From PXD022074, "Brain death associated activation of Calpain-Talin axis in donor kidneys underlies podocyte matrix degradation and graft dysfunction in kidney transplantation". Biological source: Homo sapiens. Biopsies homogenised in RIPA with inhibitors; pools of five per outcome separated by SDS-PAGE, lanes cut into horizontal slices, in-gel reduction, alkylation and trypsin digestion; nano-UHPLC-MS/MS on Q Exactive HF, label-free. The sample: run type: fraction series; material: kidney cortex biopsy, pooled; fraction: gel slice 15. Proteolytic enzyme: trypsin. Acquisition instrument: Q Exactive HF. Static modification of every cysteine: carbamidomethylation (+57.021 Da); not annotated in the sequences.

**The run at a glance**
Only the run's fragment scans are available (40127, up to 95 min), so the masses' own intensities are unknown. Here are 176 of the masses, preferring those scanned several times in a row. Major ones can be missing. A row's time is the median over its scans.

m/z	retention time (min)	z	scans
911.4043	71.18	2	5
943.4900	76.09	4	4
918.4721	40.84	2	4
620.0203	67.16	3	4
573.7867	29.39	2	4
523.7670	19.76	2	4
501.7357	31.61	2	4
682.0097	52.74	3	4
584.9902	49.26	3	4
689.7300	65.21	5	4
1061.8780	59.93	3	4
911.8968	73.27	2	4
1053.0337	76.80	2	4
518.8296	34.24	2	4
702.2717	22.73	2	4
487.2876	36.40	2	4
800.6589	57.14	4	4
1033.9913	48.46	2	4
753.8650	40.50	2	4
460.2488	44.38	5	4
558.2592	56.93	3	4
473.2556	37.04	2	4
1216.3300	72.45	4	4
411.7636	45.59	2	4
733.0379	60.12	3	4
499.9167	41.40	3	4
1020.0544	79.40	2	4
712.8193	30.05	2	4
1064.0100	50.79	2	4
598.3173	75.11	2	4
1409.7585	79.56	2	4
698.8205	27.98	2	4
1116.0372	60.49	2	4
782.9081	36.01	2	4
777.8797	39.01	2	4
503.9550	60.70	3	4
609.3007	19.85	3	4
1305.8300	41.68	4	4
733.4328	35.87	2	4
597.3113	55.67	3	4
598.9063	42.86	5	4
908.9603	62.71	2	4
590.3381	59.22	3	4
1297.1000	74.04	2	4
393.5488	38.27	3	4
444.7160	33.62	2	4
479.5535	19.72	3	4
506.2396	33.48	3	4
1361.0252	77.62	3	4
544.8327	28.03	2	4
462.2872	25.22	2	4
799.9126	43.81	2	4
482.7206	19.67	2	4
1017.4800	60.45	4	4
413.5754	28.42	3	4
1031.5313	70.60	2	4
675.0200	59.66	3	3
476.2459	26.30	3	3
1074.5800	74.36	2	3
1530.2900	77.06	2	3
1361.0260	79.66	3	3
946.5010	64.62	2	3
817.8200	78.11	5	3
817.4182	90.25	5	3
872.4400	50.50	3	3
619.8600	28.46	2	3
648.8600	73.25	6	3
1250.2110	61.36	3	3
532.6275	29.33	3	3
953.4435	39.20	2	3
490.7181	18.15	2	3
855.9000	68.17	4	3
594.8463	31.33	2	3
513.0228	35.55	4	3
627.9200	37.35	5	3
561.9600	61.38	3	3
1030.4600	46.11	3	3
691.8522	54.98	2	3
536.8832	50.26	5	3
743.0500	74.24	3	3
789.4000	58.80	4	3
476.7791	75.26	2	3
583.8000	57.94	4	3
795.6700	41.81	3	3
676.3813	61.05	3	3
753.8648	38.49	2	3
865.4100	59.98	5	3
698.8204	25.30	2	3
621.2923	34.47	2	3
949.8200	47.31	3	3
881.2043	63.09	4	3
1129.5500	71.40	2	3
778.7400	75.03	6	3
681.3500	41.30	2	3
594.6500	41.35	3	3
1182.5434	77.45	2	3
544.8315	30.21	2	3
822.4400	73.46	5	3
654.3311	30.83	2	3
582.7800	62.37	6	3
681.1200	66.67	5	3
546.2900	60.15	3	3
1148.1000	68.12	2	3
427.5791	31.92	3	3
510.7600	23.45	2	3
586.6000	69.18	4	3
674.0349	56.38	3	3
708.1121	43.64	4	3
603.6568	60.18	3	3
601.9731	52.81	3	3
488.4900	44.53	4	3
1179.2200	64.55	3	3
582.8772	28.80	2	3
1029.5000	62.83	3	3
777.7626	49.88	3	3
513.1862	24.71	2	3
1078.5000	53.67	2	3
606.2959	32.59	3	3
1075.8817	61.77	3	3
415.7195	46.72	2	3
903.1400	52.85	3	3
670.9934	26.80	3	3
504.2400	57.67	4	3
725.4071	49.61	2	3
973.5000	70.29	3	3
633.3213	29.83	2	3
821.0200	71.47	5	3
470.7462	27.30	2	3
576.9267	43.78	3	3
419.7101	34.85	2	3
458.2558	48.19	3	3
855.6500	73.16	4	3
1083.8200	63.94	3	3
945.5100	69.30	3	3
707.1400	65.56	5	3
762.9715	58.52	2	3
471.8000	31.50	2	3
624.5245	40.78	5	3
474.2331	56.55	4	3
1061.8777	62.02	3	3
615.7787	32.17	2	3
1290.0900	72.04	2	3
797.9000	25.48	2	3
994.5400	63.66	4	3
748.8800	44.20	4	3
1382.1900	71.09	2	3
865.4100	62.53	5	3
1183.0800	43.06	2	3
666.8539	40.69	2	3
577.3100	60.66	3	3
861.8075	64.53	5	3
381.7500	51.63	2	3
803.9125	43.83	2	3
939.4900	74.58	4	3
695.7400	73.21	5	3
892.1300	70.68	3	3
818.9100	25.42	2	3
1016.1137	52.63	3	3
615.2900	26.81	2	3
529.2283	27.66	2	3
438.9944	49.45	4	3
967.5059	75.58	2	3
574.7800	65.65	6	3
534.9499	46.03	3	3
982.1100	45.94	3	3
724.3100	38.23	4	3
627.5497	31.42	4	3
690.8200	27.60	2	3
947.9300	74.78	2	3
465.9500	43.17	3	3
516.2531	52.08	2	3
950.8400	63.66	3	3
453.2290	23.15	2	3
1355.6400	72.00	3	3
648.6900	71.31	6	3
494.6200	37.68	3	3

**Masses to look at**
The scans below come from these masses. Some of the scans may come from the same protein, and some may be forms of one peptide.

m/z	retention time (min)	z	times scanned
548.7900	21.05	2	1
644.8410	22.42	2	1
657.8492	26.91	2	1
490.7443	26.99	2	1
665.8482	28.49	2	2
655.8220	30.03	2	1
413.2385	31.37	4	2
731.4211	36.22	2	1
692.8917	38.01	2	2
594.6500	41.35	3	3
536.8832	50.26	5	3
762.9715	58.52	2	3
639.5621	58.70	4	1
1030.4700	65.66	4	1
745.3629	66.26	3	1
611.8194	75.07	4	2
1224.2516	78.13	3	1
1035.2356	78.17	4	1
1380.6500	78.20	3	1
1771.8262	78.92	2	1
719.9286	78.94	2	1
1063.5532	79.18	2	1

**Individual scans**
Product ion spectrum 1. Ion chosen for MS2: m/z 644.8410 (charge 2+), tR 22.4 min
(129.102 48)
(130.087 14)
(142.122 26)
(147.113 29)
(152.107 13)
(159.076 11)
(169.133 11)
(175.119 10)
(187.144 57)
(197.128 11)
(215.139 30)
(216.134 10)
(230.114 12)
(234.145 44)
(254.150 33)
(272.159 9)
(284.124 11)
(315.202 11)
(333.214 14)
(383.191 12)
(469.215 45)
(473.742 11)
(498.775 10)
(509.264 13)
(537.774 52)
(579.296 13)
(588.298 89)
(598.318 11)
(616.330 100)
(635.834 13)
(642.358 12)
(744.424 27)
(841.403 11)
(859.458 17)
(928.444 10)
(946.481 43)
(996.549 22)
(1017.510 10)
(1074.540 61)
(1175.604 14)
What each peak is: y1 (147.113), y2 (234.145), y3 (333.214), y6 (616.330), y7 (744.424), y8 (859.458), y9 (946.481), y9++ (473.742), y10++ (509.264), y11 (1074.540), y11++ (537.774), y12++ (588.298), b2 (215.139), b3 (272.159), y1-H2O (129.102), y1-NH3 (130.087), y2-H2O (216.134), y3-H2O (315.202), y6-H2O (598.318), y12-H2O++ (579.296), b2-H2O (197.128), b3-H2O (254.150), a2 (187.144), precursor-H2O++ (635.834), internal-TG (159.076), internal-TGA (230.114), internal-PGE (284.124), internal-PGEV (383.191)
Sequence: LTGASDKPGEVSK
Match probability: 0.99
Other contenders: none
Protein: Gamma-butyrobetaine dioxygenase (BBOX1, O75936)

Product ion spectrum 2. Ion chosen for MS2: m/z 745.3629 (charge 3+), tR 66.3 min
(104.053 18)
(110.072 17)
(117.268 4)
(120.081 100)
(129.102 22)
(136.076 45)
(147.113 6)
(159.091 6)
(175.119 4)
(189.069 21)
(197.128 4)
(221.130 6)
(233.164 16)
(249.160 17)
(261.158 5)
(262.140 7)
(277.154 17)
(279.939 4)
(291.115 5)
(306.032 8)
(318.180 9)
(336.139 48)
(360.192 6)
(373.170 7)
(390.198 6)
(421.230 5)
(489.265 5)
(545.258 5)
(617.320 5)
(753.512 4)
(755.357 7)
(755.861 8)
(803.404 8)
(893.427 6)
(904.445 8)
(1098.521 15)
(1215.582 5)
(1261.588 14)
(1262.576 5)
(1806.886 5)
What each peak is: y1 (147.113), y2 (262.140), y3 (390.198), y4 (489.265), y5 (617.320), y6 (803.404), y7 (904.445), y9 (1098.521), y10 (1261.588), y12++ (755.357), y14++ (893.427), b2 (189.069), b3 (336.139), y1-H2O (129.102), y3-NH3 (373.170), internal-FL-CO (233.164), internal-LY-CO (249.160), internal-FL (261.158), internal-LY (277.154), internal-GFL (318.180), M immonium (104.053), H immonium (110.072), F immonium (120.081), Y immonium (136.076), W immonium (159.091), y12++ isotope (755.861)
Sequence: MGFLYLTFYGHTWQVQDK
Match probability: 0.99
Other contenders: none
Protein: Gamma-butyrobetaine dioxygenase (BBOX1, O75936)

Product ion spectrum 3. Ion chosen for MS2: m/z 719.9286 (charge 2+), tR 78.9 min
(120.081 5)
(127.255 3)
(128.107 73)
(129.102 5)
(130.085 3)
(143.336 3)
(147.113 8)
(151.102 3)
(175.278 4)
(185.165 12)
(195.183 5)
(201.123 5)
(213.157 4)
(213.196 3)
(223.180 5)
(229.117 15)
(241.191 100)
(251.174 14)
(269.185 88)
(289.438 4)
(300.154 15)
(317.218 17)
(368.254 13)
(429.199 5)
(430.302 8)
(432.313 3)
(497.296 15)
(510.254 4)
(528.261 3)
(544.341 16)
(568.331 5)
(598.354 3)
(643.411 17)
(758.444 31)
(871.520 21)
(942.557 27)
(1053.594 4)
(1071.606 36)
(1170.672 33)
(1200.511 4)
What each peak is: y1 (147.113), y3 (317.218), y4 (430.302), y5 (544.341), y6 (643.411), y7 (758.444), y8 (871.520), y9 (942.557), y10 (1071.606), y11 (1170.672), b2 (269.185), b3 (368.254), b4 (497.296), b5 (568.331), y1-H2O (129.102), y1-NH3 (130.085), y10-H2O (1053.594), b2-H2O (251.174), a1 (128.107), a2 (241.191), internal-LV-CO (185.165), internal-VE-CO (201.123), internal-LV (213.157), internal-VE (229.117), internal-VEA (300.154), internal-EALD (429.199)
Sequence: (ac)-LLVEALDVNIGIK
Match probability: 0.85
Other contenders: none
Protein: Gamma-butyrobetaine dioxygenase (BBOX1, O75936)

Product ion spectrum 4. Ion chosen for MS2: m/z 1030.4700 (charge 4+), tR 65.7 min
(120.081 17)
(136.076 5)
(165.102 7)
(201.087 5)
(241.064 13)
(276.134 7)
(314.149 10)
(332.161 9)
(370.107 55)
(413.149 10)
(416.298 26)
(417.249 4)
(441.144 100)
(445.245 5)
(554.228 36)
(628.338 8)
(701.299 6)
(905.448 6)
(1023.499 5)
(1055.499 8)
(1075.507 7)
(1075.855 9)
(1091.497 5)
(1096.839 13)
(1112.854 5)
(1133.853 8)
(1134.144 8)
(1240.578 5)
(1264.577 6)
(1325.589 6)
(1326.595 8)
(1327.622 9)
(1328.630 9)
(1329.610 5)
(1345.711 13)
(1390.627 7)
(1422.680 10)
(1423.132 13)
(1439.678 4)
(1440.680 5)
What each peak is: nothing assigned
Sequence: unidentified

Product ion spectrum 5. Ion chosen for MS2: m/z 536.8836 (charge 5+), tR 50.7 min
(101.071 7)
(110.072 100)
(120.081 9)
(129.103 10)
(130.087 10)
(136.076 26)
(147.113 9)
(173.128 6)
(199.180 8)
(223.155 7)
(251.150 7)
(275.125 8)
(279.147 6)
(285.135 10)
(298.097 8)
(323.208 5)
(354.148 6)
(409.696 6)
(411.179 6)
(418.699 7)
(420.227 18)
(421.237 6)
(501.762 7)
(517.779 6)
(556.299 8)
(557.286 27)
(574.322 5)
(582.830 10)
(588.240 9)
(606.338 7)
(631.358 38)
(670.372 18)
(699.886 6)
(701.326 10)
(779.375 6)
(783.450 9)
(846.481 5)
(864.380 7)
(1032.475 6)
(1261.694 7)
What each peak is: y1 (147.113), y3 (420.227), y4 (557.286), y4++ (279.147), y5 (670.372), y6 (783.450), y10++ (582.830), y11 (1261.694), y11++ (631.358), y11+++ (421.237), y12++ (699.886), y16+++ (606.338), b6 (701.326), b7 (864.380), b9 (1032.475), y1-H2O (129.103), y1-NH3 (130.087), y10-NH3++ (574.322), a2 (173.128), internal-LH-CO (223.155), internal-LH (251.150), internal-HH (275.125), internal-FH (285.135), internal-HC (298.097), internal-LHC (411.179), internal-PALHH (556.299), Q immonium (101.071), H immonium (110.072), F immonium (120.081), Y immonium (136.076)
Sequence: LSFHTDYPALHHPPGVQLLHCIK
Match probability: 0.99
Other contenders: none
Protein: Gamma-butyrobetaine dioxygenase (BBOX1, O75936)

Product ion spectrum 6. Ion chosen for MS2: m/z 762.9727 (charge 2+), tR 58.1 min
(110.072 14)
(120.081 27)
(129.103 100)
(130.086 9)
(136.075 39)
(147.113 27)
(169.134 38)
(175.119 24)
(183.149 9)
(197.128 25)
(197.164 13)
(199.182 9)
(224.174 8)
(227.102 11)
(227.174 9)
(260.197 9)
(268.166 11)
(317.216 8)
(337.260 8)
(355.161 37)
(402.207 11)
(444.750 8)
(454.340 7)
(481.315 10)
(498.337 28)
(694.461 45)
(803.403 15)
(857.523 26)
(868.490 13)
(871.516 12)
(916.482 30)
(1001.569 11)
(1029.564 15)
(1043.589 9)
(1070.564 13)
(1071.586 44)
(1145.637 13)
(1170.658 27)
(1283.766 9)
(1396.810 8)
Relative to scan 3, this peptide measures about 86.09 Da heavier. Shared peaks include scan 3's y1, y3, y8, y10 and y11. Moved by the same mass: scan 3's b3 to 454.340 (b4 here).
What each peak is: y1 (147.113), y2 (260.197), y3 (317.216), y8 (871.516), y10 (1071.586), y11 (1170.658), y12 (1283.766), b4 (454.340), y1-H2O (129.103), y1-NH3 (130.086), b2-H2O (224.174), b3-H2O (337.260)
Sequence: KLLVEALDVNIGIK
Match probability: 0.99
Other contenders: none
Protein: Gamma-butyrobetaine dioxygenase (BBOX1, O75936)

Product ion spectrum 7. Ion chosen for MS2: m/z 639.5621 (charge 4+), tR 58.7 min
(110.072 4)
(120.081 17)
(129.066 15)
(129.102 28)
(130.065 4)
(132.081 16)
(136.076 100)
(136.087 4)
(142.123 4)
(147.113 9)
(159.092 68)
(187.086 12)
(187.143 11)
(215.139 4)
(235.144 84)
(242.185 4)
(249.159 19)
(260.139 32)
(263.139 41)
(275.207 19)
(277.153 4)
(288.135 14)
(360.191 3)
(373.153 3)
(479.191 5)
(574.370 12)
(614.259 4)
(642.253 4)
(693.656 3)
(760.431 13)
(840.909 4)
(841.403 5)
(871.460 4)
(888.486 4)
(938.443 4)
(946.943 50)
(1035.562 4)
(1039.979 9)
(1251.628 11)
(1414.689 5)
What each peak is: y1 (147.113), y2 (275.207), y4 (574.370), y6 (760.431), y7 (888.486), y8 (1035.562), y10 (1251.628), y11 (1414.689), y13++ (840.909), y15++ (946.943), y16++ (1039.979), y16+++ (693.656), b2 (263.139), y1-H2O (129.102), y7-NH3 (871.460), a2 (235.144), internal-IT-CO (187.143), internal-IT (215.139), internal-LK (242.185), internal-YI-CO (249.159), internal-TW-CO (260.139), internal-YI (277.153), internal-TW (288.135), internal-PDEHY (642.253), H immonium (110.072), F immonium (120.081), Y immonium (136.076), W immonium (159.092), y13++ isotope (841.403)
Sequence: VYITWPDEHYSEFQADWLKK
Match probability: 0.99
Other contenders: none
Protein: Gamma-butyrobetaine dioxygenase (BBOX1, O75936)

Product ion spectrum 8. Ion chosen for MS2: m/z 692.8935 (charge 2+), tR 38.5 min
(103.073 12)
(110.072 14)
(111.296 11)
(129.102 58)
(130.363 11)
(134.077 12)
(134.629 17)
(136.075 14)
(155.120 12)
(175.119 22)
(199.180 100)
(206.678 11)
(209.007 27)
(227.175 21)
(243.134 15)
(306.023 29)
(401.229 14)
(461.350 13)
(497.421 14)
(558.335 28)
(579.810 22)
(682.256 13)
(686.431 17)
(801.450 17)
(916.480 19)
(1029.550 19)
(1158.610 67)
What each peak is: y1 (175.119), y5 (558.335), y6 (686.431), y7 (801.450), y7++ (401.229), y8 (916.480), y9 (1029.550), y10 (1158.610), y10++ (579.810), b2 (227.175), a2 (199.180), internal-IE (243.134)
Sequence: IIELDDKGQVVR
Match probability: 0.99
Other contenders: none
Protein: Gamma-butyrobetaine dioxygenase (BBOX1, O75936)

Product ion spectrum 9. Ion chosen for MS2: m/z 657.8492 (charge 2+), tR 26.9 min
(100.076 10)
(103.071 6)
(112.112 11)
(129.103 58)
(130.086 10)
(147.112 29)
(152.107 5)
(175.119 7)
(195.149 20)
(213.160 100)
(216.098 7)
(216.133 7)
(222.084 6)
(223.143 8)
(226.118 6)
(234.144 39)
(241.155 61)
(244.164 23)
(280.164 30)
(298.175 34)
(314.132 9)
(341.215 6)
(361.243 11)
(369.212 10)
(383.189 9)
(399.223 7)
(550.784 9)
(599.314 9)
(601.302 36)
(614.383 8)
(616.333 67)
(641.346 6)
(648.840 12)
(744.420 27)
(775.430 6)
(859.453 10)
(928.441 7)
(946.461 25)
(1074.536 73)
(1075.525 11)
What each peak is: y1 (147.112), y2 (234.144), y6 (616.333), y7 (744.420), y8 (859.453), y11 (1074.536), b2 (241.155), b3 (298.175), b4 (369.212), y1-H2O (129.103), y1-NH3 (130.086), y2-H2O (216.133), b2-H2O (223.143), b3-H2O (280.164), a1 (112.112), a2 (213.160), a4 (341.215), precursor-H2O++ (648.840), internal-GAS (216.098), internal-PGEV (383.189)
Sequence: (+26)-LTGASDKPGEVSK
Match probability: 0.40
Other contenders: none
Protein: Gamma-butyrobetaine dioxygenase (BBOX1, O75936), if the peptide is right

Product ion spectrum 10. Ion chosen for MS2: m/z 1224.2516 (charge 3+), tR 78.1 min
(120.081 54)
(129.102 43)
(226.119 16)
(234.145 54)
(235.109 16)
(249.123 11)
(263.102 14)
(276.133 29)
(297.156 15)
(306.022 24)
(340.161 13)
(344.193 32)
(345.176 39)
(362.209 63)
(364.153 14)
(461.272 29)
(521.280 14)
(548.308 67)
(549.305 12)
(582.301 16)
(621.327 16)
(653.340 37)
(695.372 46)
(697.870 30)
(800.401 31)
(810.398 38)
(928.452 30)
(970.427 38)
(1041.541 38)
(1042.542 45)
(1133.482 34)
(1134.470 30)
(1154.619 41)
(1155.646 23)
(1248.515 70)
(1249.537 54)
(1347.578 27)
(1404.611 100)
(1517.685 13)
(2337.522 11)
What each peak is: y2 (234.145), y3 (362.209), y4 (461.272), y5 (548.308), y6 (695.372), y7 (810.398), y8 (970.427), y9 (1133.482), y10 (1248.515), y11 (1347.578), y12 (1404.611), y13 (1517.685), b5 (582.301), b6 (653.340), b7 (800.401), b8 (928.452), b9 (1041.541), b9++ (521.280), b10 (1154.619), b11++ (621.327), y1-H2O (129.102), y3-H2O (344.193), y3-NH3 (345.176), b2-NH3 (226.119), b3-NH3 (340.161), internal-FS (235.109), internal-TF (249.123), internal-DF (263.102), internal-FQ (276.133), internal-PQA (297.156), internal-DFT (364.153), F immonium (120.081), b9 isotope (1042.542)
Sequence: KNNPQAFQILSSTFVDFTDIGVDYCDFSVQSK
Match probability: 0.99
Other contenders: none
Protein: Gamma-butyrobetaine dioxygenase (BBOX1, O75936)

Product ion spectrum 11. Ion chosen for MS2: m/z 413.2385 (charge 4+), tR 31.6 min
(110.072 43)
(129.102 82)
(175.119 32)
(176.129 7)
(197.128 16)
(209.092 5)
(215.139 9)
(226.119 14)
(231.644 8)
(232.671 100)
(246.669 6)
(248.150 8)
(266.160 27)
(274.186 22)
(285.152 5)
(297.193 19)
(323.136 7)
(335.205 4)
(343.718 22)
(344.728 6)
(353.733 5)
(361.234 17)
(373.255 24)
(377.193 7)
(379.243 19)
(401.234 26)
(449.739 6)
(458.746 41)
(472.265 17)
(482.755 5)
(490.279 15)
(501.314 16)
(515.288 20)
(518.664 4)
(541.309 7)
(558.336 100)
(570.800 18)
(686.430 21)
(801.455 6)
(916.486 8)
Against scan 8, the neutral mass is about 265.15 Da heavier. Recurring here: scan 8's y1, y5, y6, y7, y7++ and y8.
What each peak is: y1 (175.119), y2 (274.186), y3 (373.255), y4 (501.314), y5 (558.336), y6 (686.430), y6++ (343.718), y7 (801.455), y7++ (401.234), y8 (916.486), y8++ (458.746), y9++ (515.288), b2 (266.160), b3 (379.243), b4++ (246.669), b8++ (482.755), y5-NH3 (541.309), y6-NH3++ (335.205), y8-H2O++ (449.739), y10-H2O++ (570.800), b2-H2O (248.150), b3-H2O (361.234), H immonium (110.072)
Sequence: HKIIELDDKGQVVR
Match probability: 0.99
Other contenders: none
Protein: Gamma-butyrobetaine dioxygenase (BBOX1, O75936)

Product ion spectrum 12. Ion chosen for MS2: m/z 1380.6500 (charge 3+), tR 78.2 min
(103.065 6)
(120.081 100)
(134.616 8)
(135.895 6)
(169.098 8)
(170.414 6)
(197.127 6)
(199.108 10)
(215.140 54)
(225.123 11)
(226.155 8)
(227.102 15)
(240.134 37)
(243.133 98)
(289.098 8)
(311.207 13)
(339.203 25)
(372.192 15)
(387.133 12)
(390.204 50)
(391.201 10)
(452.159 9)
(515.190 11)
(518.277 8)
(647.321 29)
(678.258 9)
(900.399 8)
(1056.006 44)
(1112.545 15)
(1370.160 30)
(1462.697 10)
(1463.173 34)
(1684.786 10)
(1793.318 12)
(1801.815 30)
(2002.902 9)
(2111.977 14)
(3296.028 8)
What each peak is: y4 (518.277), y5 (647.321), y13 (1684.786), y14++ (900.399), y17++ (1056.006), y18++ (1112.545), y23++ (1370.160), y24++ (1463.173), y29++ (1801.815), b2 (243.133), b3 (390.204), y29-NH3++ (1793.318), b2-H2O (225.123), b3-H2O (372.192), a2 (215.140), internal-PT (199.108), internal-PE (227.102), internal-CQ (289.098), internal-PEC (387.133), internal-CQY (452.159), internal-PECQ (515.190), F immonium (120.081)
Sequence: ELFFPECQYWGSELQ(deam)LPTLDFEDVLRYDEHAYK via the M+1 peak
Match probability: 0.85
Other contenders: none
Protein: Gamma-butyrobetaine dioxygenase (BBOX1, O75936)

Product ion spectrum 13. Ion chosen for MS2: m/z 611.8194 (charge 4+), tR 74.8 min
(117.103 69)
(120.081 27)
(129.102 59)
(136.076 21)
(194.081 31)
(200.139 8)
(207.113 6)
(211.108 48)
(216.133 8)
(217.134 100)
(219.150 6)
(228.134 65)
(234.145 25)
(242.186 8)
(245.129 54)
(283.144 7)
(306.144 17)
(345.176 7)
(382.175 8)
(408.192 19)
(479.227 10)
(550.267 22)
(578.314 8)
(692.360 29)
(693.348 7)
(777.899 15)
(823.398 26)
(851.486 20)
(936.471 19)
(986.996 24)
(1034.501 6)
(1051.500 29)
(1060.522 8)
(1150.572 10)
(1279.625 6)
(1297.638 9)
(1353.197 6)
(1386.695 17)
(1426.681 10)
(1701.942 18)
What each peak is: y2 (234.145), y5 (578.314), y6 (692.360), y7 (823.398), y8 (936.471), y9 (1051.500), y10 (1150.572), y11 (1297.638), y12 (1426.681), y13++ (777.899), y17++ (986.996), y18++ (1060.522), b2 (228.134), y1-H2O (129.102), y2-H2O (216.133), y3-H2O (345.176), y9-NH3 (1034.501), y11-H2O (1279.625), b2-NH3 (211.108), a2 (200.139), internal-PF-CO (217.134), internal-LK (242.186), internal-PF (245.129), internal-YAA (306.144), internal-FYA (382.175), internal-PFY (408.192), internal-PFYA (479.227), internal-PFYAA (550.267), F immonium (120.081), Y immonium (136.076)
Sequence: VQPFYAALKEFVDLMNSKESK
Match probability: 0.99
Other contenders: none
Protein: Gamma-butyrobetaine dioxygenase (BBOX1, O75936)

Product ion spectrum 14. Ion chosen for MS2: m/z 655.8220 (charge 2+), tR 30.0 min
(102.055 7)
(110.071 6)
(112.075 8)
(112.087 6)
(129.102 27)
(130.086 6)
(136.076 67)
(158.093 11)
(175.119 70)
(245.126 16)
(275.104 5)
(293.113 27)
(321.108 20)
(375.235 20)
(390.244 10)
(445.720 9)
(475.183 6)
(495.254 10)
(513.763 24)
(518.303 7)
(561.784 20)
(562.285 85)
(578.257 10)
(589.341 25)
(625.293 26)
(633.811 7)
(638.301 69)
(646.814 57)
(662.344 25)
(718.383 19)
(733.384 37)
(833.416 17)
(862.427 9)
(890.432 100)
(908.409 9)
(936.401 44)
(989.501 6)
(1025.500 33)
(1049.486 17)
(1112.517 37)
What each peak is: y1 (175.119), y3 (375.235), y6 (662.344), y7 (733.384), y8 (862.427), y9 (1025.500), y10 (1112.517), b4 (578.257), b8 (936.401), b9 (1049.486), y1-NH3 (158.093), y2-NH3 (245.126), a8 (908.409), precursor-H2O++ (646.814), internal-YE-H2O (275.104), internal-YE (293.113), E immonium (102.055), R-NH3 immonium (112.087), Y immonium (136.076)
Sequence: (ac)-RSYEAGTEISR
Match probability: 0.90
Other contenders: none
Protein: Gamma-butyrobetaine dioxygenase (BBOX1, O75936)

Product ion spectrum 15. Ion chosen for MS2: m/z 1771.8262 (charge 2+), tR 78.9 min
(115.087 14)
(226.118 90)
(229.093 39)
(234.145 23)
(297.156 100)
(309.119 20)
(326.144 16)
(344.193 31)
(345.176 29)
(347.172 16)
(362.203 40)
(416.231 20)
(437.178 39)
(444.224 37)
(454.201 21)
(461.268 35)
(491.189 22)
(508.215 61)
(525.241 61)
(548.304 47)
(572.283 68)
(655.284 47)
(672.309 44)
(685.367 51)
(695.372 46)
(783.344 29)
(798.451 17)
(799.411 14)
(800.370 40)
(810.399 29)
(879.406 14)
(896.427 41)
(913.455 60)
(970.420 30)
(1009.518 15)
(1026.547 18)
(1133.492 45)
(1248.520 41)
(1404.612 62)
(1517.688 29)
Relative to scan 10, the neutral mass is about 128.10 Da lighter. Recurring here: scan 10's y5, y6, y7, y8, y9, y10, y12 and y13. Moved by the same mass: scan 10's b5 to 454.201 (b4 here), b6 to 525.241 (b5 here), b7 to 672.309 (b6 here), b8 to 800.370 (b7 here), b9 to 913.455 (b8 here).
What each peak is: y2 (234.145), y3 (362.203), y4 (461.268), y5 (548.304), y6 (695.372), y7 (810.399), y8 (970.420), y9 (1133.492), y10 (1248.520), y12 (1404.612), y13 (1517.688), b2 (229.093), b3 (326.144), b4 (454.201), b5 (525.241), b6 (672.309), b7 (800.370), b8 (913.455), b9 (1026.547), y3-H2O (344.193), y3-NH3 (345.176), b3-NH3 (309.119), b4-NH3 (437.178), b5-NH3 (508.215), b6-NH3 (655.284), b7-NH3 (783.344), b8-NH3 (896.427), b9-NH3 (1009.518), internal-PQ (226.118), internal-PQA (297.156), internal-QAF (347.172), internal-PQAF (444.224), internal-PQAFQ (572.283), internal-PQAFQI (685.367)
Sequence: NNPQAFQILSSTFVDFTDIGVDYCDFSVQSK
Match probability: 0.99
Other contenders: none
Protein: Gamma-butyrobetaine dioxygenase (BBOX1, O75936)

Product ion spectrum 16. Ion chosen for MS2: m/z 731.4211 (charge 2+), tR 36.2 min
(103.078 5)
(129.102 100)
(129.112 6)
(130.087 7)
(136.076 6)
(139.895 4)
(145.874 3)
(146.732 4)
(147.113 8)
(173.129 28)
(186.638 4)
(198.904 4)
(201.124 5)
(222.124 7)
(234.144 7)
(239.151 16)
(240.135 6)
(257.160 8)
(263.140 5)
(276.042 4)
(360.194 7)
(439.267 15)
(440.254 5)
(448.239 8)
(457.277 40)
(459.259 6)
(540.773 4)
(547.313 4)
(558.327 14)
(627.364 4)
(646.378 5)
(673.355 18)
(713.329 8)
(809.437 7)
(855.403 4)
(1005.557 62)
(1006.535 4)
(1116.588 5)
What each peak is: y1 (147.113), y2 (234.144), y4 (448.239), y5 (547.313), y6 (646.378), y7 (809.437), y9 (1005.557), b2 (201.124), b4 (457.277), y1-H2O (129.102), y1-NH3 (130.087), y10-NH3 (1116.588), b4-H2O (439.267), b4-NH3 (440.254), a2 (173.129), internal-KQ (257.160), internal-VY (263.140), internal-PVY (360.194), internal-PVYV (459.259), internal-PVYVV (558.327), internal-PVYVVD (673.355), Y immonium (136.076)
Sequence: TVKQPVYVVDVSK
Match probability: 0.99
Other contenders: none
Protein: NADH dehydrogenase [ubiquinone] 1 alpha subcomplex subunit 9, mitochondrial (NDUFA9, Q16795)

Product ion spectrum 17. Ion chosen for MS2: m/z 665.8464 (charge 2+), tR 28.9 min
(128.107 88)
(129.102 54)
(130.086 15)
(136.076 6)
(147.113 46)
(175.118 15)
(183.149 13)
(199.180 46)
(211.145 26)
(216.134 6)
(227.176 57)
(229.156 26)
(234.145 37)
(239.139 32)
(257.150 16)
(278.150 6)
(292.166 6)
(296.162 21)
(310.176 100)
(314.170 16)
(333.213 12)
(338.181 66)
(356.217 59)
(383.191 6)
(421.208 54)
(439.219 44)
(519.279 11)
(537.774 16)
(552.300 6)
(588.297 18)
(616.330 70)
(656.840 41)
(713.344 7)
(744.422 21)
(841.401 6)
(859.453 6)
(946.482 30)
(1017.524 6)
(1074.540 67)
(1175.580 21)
Compared with scan 1, the neutral mass is about 42.01 Da heavier. The peaks in common include scan 1's y3, y6, y7, y8, y9, y11, y11++ and y12++. Shifted by that mass: scan 1's b2 to 257.150, b3 to 314.170.
What each peak is: y1 (147.113), y2 (234.145), y3 (333.213), y5 (519.279), y6 (616.330), y7 (744.422), y8 (859.453), y9 (946.482), y10 (1017.524), y11 (1074.540), y11++ (537.774), y12 (1175.580), y12++ (588.297), b2 (257.150), b3 (314.170), y1-H2O (129.102), y1-NH3 (130.086), y2-H2O (216.134), b2-H2O (239.139), b3-H2O (296.162), a1 (128.107), a2 (229.156), precursor-H2O++ (656.840), internal-PGEV (383.191)
Sequence: (ac)-LTGASDKPGEVSK
Match probability: 0.85
Other contenders: none
Protein: Gamma-butyrobetaine dioxygenase (BBOX1, O75936)

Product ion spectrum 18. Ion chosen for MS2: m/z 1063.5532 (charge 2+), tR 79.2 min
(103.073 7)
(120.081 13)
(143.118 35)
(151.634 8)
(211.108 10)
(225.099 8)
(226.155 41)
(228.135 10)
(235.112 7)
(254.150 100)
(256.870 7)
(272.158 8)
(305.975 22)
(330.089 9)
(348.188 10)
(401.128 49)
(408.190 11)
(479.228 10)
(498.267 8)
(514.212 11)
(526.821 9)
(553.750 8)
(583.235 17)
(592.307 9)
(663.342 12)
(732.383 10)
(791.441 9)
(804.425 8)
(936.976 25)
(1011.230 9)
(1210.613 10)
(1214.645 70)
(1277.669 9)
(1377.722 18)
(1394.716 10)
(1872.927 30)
What each peak is: y3 (348.188), y4 (479.228), y5 (592.307), y10 (1210.613), y12 (1394.716), y16 (1872.927), y16++ (936.976), b2 (254.150), b4 (498.267), b6 (732.383), y12-NH3 (1377.722), a2 (226.155), internal-PFY (408.190), F immonium (120.081)
Sequence: (+26)-VQPFYAALKEFVDLMNSK
Match probability: 0.35
Other contenders: none
Protein: Gamma-butyrobetaine dioxygenase (BBOX1, O75936), if the peptide is right

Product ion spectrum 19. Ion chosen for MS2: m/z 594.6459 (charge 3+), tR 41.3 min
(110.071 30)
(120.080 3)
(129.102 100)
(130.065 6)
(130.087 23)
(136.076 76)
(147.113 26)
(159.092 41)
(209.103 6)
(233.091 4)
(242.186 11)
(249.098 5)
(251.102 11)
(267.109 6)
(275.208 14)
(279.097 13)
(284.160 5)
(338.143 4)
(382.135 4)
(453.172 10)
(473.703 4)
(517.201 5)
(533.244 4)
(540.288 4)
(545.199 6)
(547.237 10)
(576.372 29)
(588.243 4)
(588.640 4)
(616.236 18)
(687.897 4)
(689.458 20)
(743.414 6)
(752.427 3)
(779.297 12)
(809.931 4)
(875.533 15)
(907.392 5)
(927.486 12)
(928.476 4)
What each peak is: y1 (147.113), y2 (275.208), y5 (576.372), y6 (689.458), y7 (875.533), y11++ (687.897), y13++ (809.931), y13+++ (540.288), b2 (279.097), b4 (545.199), b5 (616.236), b6 (779.297), b7 (907.392), b8++ (547.237), y1-H2O (129.102), y1-NH3 (130.087), y12-H2O++ (743.414), a2 (251.102), a4 (517.201), a5 (588.243), precursor-H2O+++ (588.640), internal-HA (209.103), internal-LK (242.186), internal-EH-H2O (249.098), internal-EH (267.109), internal-EHA (338.143), internal-DEH (382.135), internal-DEHA (453.172), H immonium (110.071), Y immonium (136.076), W immonium (159.092)
Sequence: YDEHAYKWLSTLKK
Match probability: 0.99
Other contenders: none
Protein: Gamma-butyrobetaine dioxygenase (BBOX1, O75936)

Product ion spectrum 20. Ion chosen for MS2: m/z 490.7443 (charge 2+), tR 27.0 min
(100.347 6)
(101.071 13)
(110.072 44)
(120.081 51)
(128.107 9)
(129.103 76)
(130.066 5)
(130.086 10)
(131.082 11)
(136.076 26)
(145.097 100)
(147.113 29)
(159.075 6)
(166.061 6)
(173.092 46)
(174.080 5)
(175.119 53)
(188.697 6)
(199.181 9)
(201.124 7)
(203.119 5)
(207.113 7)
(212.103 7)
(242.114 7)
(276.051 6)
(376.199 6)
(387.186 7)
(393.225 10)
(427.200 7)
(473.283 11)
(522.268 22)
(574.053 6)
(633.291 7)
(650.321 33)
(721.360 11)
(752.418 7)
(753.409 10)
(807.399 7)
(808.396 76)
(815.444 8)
What each peak is: y1 (175.119), y3 (393.225), y4 (522.268), y5 (650.321), y6 (721.360), y7 (808.396), b2 (173.092), y3-NH3 (376.199), y5-NH3 (633.291), b3-H2O (242.114), a2 (145.097), internal-AS-CO (131.082), internal-AS (159.075), Q immonium (101.071), F immonium (120.081)
Sequence: TASAQEFAR
Match probability: 0.99
Other contenders: none
Protein: PDZ domain-containing protein GIPC3 (GIPC3, Q8TF64)

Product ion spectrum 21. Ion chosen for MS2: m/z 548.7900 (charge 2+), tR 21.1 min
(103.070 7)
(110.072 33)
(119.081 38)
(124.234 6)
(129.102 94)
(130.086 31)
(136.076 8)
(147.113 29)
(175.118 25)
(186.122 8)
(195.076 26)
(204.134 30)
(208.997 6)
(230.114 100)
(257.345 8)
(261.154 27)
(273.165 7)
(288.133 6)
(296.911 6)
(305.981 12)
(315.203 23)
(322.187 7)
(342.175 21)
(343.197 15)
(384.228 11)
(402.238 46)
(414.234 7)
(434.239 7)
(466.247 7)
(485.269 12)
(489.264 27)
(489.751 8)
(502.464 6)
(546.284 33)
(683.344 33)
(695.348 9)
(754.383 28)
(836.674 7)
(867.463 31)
What each peak is: y1 (147.113), y2 (204.134), y4 (402.238), y5 (489.264), y6 (546.284), y7 (683.344), y7++ (342.175), y8 (754.383), y9 (867.463), y9++ (434.239), b2 (230.114), b3 (343.197), b4 (414.234), b7 (695.348), y1-H2O (129.102), y1-NH3 (130.086), y2-H2O (186.122), y4-H2O (384.228), y10-NH3++ (489.751), a3 (315.203), internal-LAH (322.187), H immonium (110.072)
Sequence: TQLAHGSPTGK
Match probability: 0.99
Other contenders: none
Protein: PDZ domain-containing protein GIPC3 (GIPC3, Q8TF64)

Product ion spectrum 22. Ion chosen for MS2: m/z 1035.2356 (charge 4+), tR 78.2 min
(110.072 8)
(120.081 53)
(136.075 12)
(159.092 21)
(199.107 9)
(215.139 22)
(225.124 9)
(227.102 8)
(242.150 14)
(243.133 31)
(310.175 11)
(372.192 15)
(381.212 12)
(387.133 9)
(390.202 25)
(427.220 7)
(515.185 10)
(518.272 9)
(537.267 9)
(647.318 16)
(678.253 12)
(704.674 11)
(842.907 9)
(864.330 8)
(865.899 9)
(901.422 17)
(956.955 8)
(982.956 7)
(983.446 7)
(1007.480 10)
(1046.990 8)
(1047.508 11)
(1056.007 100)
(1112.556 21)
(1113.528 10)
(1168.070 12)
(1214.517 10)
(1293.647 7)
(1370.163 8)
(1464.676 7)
What each peak is: y2 (310.175), y3 (381.212), y4 (518.272), y5 (647.318), y10 (1293.647), y13++ (842.907), y15++ (956.955), y16++ (1007.480), y17++ (1056.007), y18++ (1112.556), b2 (243.133), b3 (390.202), b4 (537.267), b9 (1214.517), y17-H2O++ (1046.990), y17-NH3++ (1047.508), y19-NH3++ (1168.070), b2-H2O (225.124), b3-H2O (372.192), a2 (215.139), internal-PT (199.107), internal-PE (227.102), internal-LQ (242.150), internal-PEC (387.133), internal-PTLD (427.220), internal-PECQY (678.253), internal-PECQYW (864.330), H immonium (110.072), F immonium (120.081), Y immonium (136.075), W immonium (159.092)
Sequence: ELFFPECQYWGSELQLPTLDFEDVLRYDEHAYK
Match probability: 0.90
Other contenders: none
Protein: Gamma-butyrobetaine dioxygenase (BBOX1, O75936)

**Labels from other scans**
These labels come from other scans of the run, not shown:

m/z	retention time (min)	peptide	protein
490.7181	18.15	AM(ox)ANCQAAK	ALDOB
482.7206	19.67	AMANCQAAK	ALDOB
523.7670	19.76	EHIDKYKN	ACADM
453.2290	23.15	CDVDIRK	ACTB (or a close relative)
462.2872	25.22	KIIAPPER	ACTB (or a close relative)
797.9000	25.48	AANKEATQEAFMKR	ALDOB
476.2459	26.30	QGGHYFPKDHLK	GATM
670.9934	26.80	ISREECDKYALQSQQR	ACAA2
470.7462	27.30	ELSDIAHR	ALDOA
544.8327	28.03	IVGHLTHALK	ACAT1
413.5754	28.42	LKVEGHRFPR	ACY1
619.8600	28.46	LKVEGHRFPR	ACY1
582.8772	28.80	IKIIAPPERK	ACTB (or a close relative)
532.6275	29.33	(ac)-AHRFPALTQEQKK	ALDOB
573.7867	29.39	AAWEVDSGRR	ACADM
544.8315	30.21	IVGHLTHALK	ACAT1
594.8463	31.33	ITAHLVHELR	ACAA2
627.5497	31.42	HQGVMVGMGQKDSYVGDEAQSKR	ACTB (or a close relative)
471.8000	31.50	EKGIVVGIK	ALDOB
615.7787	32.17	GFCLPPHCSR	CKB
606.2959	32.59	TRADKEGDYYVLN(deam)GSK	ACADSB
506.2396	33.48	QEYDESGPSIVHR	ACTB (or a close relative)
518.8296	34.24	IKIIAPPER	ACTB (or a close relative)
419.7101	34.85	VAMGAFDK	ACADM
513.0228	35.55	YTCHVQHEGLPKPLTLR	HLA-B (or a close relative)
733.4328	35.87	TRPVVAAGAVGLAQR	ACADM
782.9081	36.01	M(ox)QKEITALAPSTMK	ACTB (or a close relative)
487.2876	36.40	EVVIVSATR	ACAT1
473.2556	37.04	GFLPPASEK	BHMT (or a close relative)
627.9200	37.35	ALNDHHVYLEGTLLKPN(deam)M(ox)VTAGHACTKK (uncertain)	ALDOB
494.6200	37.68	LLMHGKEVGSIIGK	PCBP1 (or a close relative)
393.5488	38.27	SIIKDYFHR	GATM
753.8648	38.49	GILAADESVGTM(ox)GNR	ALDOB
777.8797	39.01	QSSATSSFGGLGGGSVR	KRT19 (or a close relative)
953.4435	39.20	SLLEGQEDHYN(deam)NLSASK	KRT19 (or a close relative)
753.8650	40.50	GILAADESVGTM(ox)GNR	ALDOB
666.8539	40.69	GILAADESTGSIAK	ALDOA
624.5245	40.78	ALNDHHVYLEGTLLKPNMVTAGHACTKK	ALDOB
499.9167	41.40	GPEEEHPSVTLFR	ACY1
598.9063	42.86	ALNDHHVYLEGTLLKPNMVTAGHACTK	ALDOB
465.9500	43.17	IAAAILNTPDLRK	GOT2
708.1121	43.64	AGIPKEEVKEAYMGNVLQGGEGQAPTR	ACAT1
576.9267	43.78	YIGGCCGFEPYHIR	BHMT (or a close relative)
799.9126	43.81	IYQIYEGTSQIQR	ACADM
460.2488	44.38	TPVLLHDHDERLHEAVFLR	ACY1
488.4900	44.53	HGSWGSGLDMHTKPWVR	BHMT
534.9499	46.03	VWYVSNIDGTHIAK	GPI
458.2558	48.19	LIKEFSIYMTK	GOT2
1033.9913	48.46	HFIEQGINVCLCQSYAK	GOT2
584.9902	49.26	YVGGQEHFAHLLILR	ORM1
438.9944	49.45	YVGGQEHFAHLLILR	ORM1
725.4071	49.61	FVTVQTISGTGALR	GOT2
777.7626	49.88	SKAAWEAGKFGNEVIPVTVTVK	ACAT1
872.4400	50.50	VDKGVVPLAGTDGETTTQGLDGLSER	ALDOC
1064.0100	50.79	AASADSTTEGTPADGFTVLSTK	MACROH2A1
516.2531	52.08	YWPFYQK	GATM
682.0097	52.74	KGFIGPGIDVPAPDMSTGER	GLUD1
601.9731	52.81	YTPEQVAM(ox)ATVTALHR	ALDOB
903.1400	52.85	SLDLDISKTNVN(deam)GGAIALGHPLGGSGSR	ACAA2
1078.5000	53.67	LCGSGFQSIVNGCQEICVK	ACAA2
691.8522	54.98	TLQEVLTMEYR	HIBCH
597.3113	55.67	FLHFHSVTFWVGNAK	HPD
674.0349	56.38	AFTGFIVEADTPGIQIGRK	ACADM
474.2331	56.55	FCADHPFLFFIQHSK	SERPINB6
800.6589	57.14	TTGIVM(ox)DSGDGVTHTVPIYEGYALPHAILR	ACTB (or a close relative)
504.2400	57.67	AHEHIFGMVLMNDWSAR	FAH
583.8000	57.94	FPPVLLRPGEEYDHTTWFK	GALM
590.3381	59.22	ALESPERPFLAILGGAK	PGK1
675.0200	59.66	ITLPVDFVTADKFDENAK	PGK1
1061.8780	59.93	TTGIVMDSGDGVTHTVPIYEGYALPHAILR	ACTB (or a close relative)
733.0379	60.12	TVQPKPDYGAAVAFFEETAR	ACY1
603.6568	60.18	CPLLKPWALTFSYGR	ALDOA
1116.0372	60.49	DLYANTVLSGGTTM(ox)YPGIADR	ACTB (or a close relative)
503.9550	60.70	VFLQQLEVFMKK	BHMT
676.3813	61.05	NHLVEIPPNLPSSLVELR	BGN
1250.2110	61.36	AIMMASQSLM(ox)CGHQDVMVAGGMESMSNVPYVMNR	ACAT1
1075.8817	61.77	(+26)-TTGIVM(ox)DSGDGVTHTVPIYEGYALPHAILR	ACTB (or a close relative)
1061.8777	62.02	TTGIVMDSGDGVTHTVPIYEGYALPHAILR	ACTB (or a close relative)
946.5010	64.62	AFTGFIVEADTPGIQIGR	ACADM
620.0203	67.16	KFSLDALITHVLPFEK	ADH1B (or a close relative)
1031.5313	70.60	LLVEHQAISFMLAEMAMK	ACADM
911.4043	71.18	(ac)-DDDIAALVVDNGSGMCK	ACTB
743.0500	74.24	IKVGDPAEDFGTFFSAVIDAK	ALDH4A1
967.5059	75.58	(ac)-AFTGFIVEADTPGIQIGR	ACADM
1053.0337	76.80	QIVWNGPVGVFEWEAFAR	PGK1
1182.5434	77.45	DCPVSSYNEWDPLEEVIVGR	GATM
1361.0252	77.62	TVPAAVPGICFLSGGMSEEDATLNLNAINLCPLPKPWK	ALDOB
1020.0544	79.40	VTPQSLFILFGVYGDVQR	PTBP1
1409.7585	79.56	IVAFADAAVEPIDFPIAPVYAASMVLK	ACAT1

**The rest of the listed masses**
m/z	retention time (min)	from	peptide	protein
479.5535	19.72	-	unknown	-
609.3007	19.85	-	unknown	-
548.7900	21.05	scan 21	TQLAHGSPTGK	GIPC3
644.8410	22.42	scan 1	LTGASDKPGEVSK	BBOX1
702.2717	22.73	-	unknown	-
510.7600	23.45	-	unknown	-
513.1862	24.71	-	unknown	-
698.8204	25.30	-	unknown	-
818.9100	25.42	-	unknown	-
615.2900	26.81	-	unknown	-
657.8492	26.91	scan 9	(+26)-LTGASDKPGEVSK (only a guess)	BBOX1, if the peptide is right
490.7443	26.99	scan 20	TASAQEFAR	GIPC3
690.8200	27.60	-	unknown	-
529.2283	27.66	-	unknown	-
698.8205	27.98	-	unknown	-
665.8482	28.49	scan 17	(ac)-LTGASDKPGEVSK	BBOX1
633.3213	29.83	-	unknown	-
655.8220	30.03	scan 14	(ac)-RSYEAGTEISR	BBOX1
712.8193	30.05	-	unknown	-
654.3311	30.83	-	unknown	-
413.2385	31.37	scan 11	HKIIELDDKGQVVR	BBOX1
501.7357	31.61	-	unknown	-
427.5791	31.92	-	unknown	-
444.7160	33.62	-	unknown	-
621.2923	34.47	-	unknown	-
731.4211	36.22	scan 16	TVKQPVYVVDVSK	NDUFA9
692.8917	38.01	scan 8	IIELDDKGQVVR	BBOX1
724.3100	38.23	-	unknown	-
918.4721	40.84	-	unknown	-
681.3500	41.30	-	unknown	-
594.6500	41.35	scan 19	YDEHAYKWLSTLKK	BBOX1
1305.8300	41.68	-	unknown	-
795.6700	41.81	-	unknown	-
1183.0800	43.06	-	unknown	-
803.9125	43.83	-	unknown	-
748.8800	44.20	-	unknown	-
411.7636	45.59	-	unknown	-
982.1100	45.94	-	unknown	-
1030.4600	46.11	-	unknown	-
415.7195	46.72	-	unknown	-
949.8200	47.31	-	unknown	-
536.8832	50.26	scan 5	LSFHTDYPALHHPPGVQLLHCIK	BBOX1
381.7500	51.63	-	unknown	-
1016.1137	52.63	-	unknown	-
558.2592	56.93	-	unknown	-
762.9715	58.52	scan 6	KLLVEALDVNIGIK	BBOX1
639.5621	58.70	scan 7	VYITWPDEHYSEFQADWLKK	BBOX1
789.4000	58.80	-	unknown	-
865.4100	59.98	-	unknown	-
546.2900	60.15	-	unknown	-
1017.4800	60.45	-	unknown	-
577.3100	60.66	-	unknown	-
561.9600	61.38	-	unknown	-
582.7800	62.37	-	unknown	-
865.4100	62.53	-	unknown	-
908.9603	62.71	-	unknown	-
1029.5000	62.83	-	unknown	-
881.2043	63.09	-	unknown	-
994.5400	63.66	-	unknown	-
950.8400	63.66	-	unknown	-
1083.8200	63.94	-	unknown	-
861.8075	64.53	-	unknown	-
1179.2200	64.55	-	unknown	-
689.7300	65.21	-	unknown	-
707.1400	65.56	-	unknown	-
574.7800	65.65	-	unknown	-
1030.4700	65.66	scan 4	unknown	-
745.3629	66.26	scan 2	MGFLYLTFYGHTWQVQDK	BBOX1
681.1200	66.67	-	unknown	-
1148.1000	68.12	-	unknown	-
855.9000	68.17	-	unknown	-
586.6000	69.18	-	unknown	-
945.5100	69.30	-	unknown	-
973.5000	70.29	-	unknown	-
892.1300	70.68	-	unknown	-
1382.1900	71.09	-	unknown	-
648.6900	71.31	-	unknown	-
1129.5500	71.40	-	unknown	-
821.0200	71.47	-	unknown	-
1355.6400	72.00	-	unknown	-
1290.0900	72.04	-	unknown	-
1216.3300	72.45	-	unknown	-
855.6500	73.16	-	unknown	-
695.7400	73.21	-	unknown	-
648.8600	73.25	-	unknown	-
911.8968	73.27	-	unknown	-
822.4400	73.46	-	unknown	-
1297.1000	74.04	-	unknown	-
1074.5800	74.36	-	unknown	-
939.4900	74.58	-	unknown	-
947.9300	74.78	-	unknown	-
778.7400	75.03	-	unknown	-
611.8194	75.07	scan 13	VQPFYAALKEFVDLMNSKESK	BBOX1
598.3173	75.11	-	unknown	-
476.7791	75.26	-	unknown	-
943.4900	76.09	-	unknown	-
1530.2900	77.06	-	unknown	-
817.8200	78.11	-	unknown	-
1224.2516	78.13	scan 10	KNNPQAFQILSSTFVDFTDIGVDYCDFSVQSK	BBOX1
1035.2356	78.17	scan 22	ELFFPECQYWGSELQLPTLDFEDVLRYDEHAYK	BBOX1
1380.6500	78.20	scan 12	ELFFPECQYWGSELQ(deam)LPTLDFEDVLRYDEHAYK via the M+1 peak	BBOX1
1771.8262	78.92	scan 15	NNPQAFQILSSTFVDFTDIGVDYCDFSVQSK	BBOX1
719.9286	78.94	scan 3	(ac)-LLVEALDVNIGIK	BBOX1
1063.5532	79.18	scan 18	(+26)-VQPFYAALKEFVDLMNSK (only a guess)	BBOX1, if the peptide is right
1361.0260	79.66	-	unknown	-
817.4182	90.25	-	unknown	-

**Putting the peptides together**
- Scans 1, 2, 3, 5, 6, 7, 8, 10, 11, 12, 13, 14, 15, 17, 19 and 22: 14 peptides of Gamma-butyrobetaine dioxygenase (BBOX1, O75936). These scans cover residues 52-65, 74-93, 107-146, 152-164, 169-186, 199-221, 243-288, 307-327 and 350-360 of its 387 residues. Scans 9 and 18 may belong here too.
- Scans 20 and 21: 2 peptides of PDZ domain-containing protein GIPC3 (GIPC3, Q8TF64). These scans cover residues 41-51 and 273-281 of its 312 residues.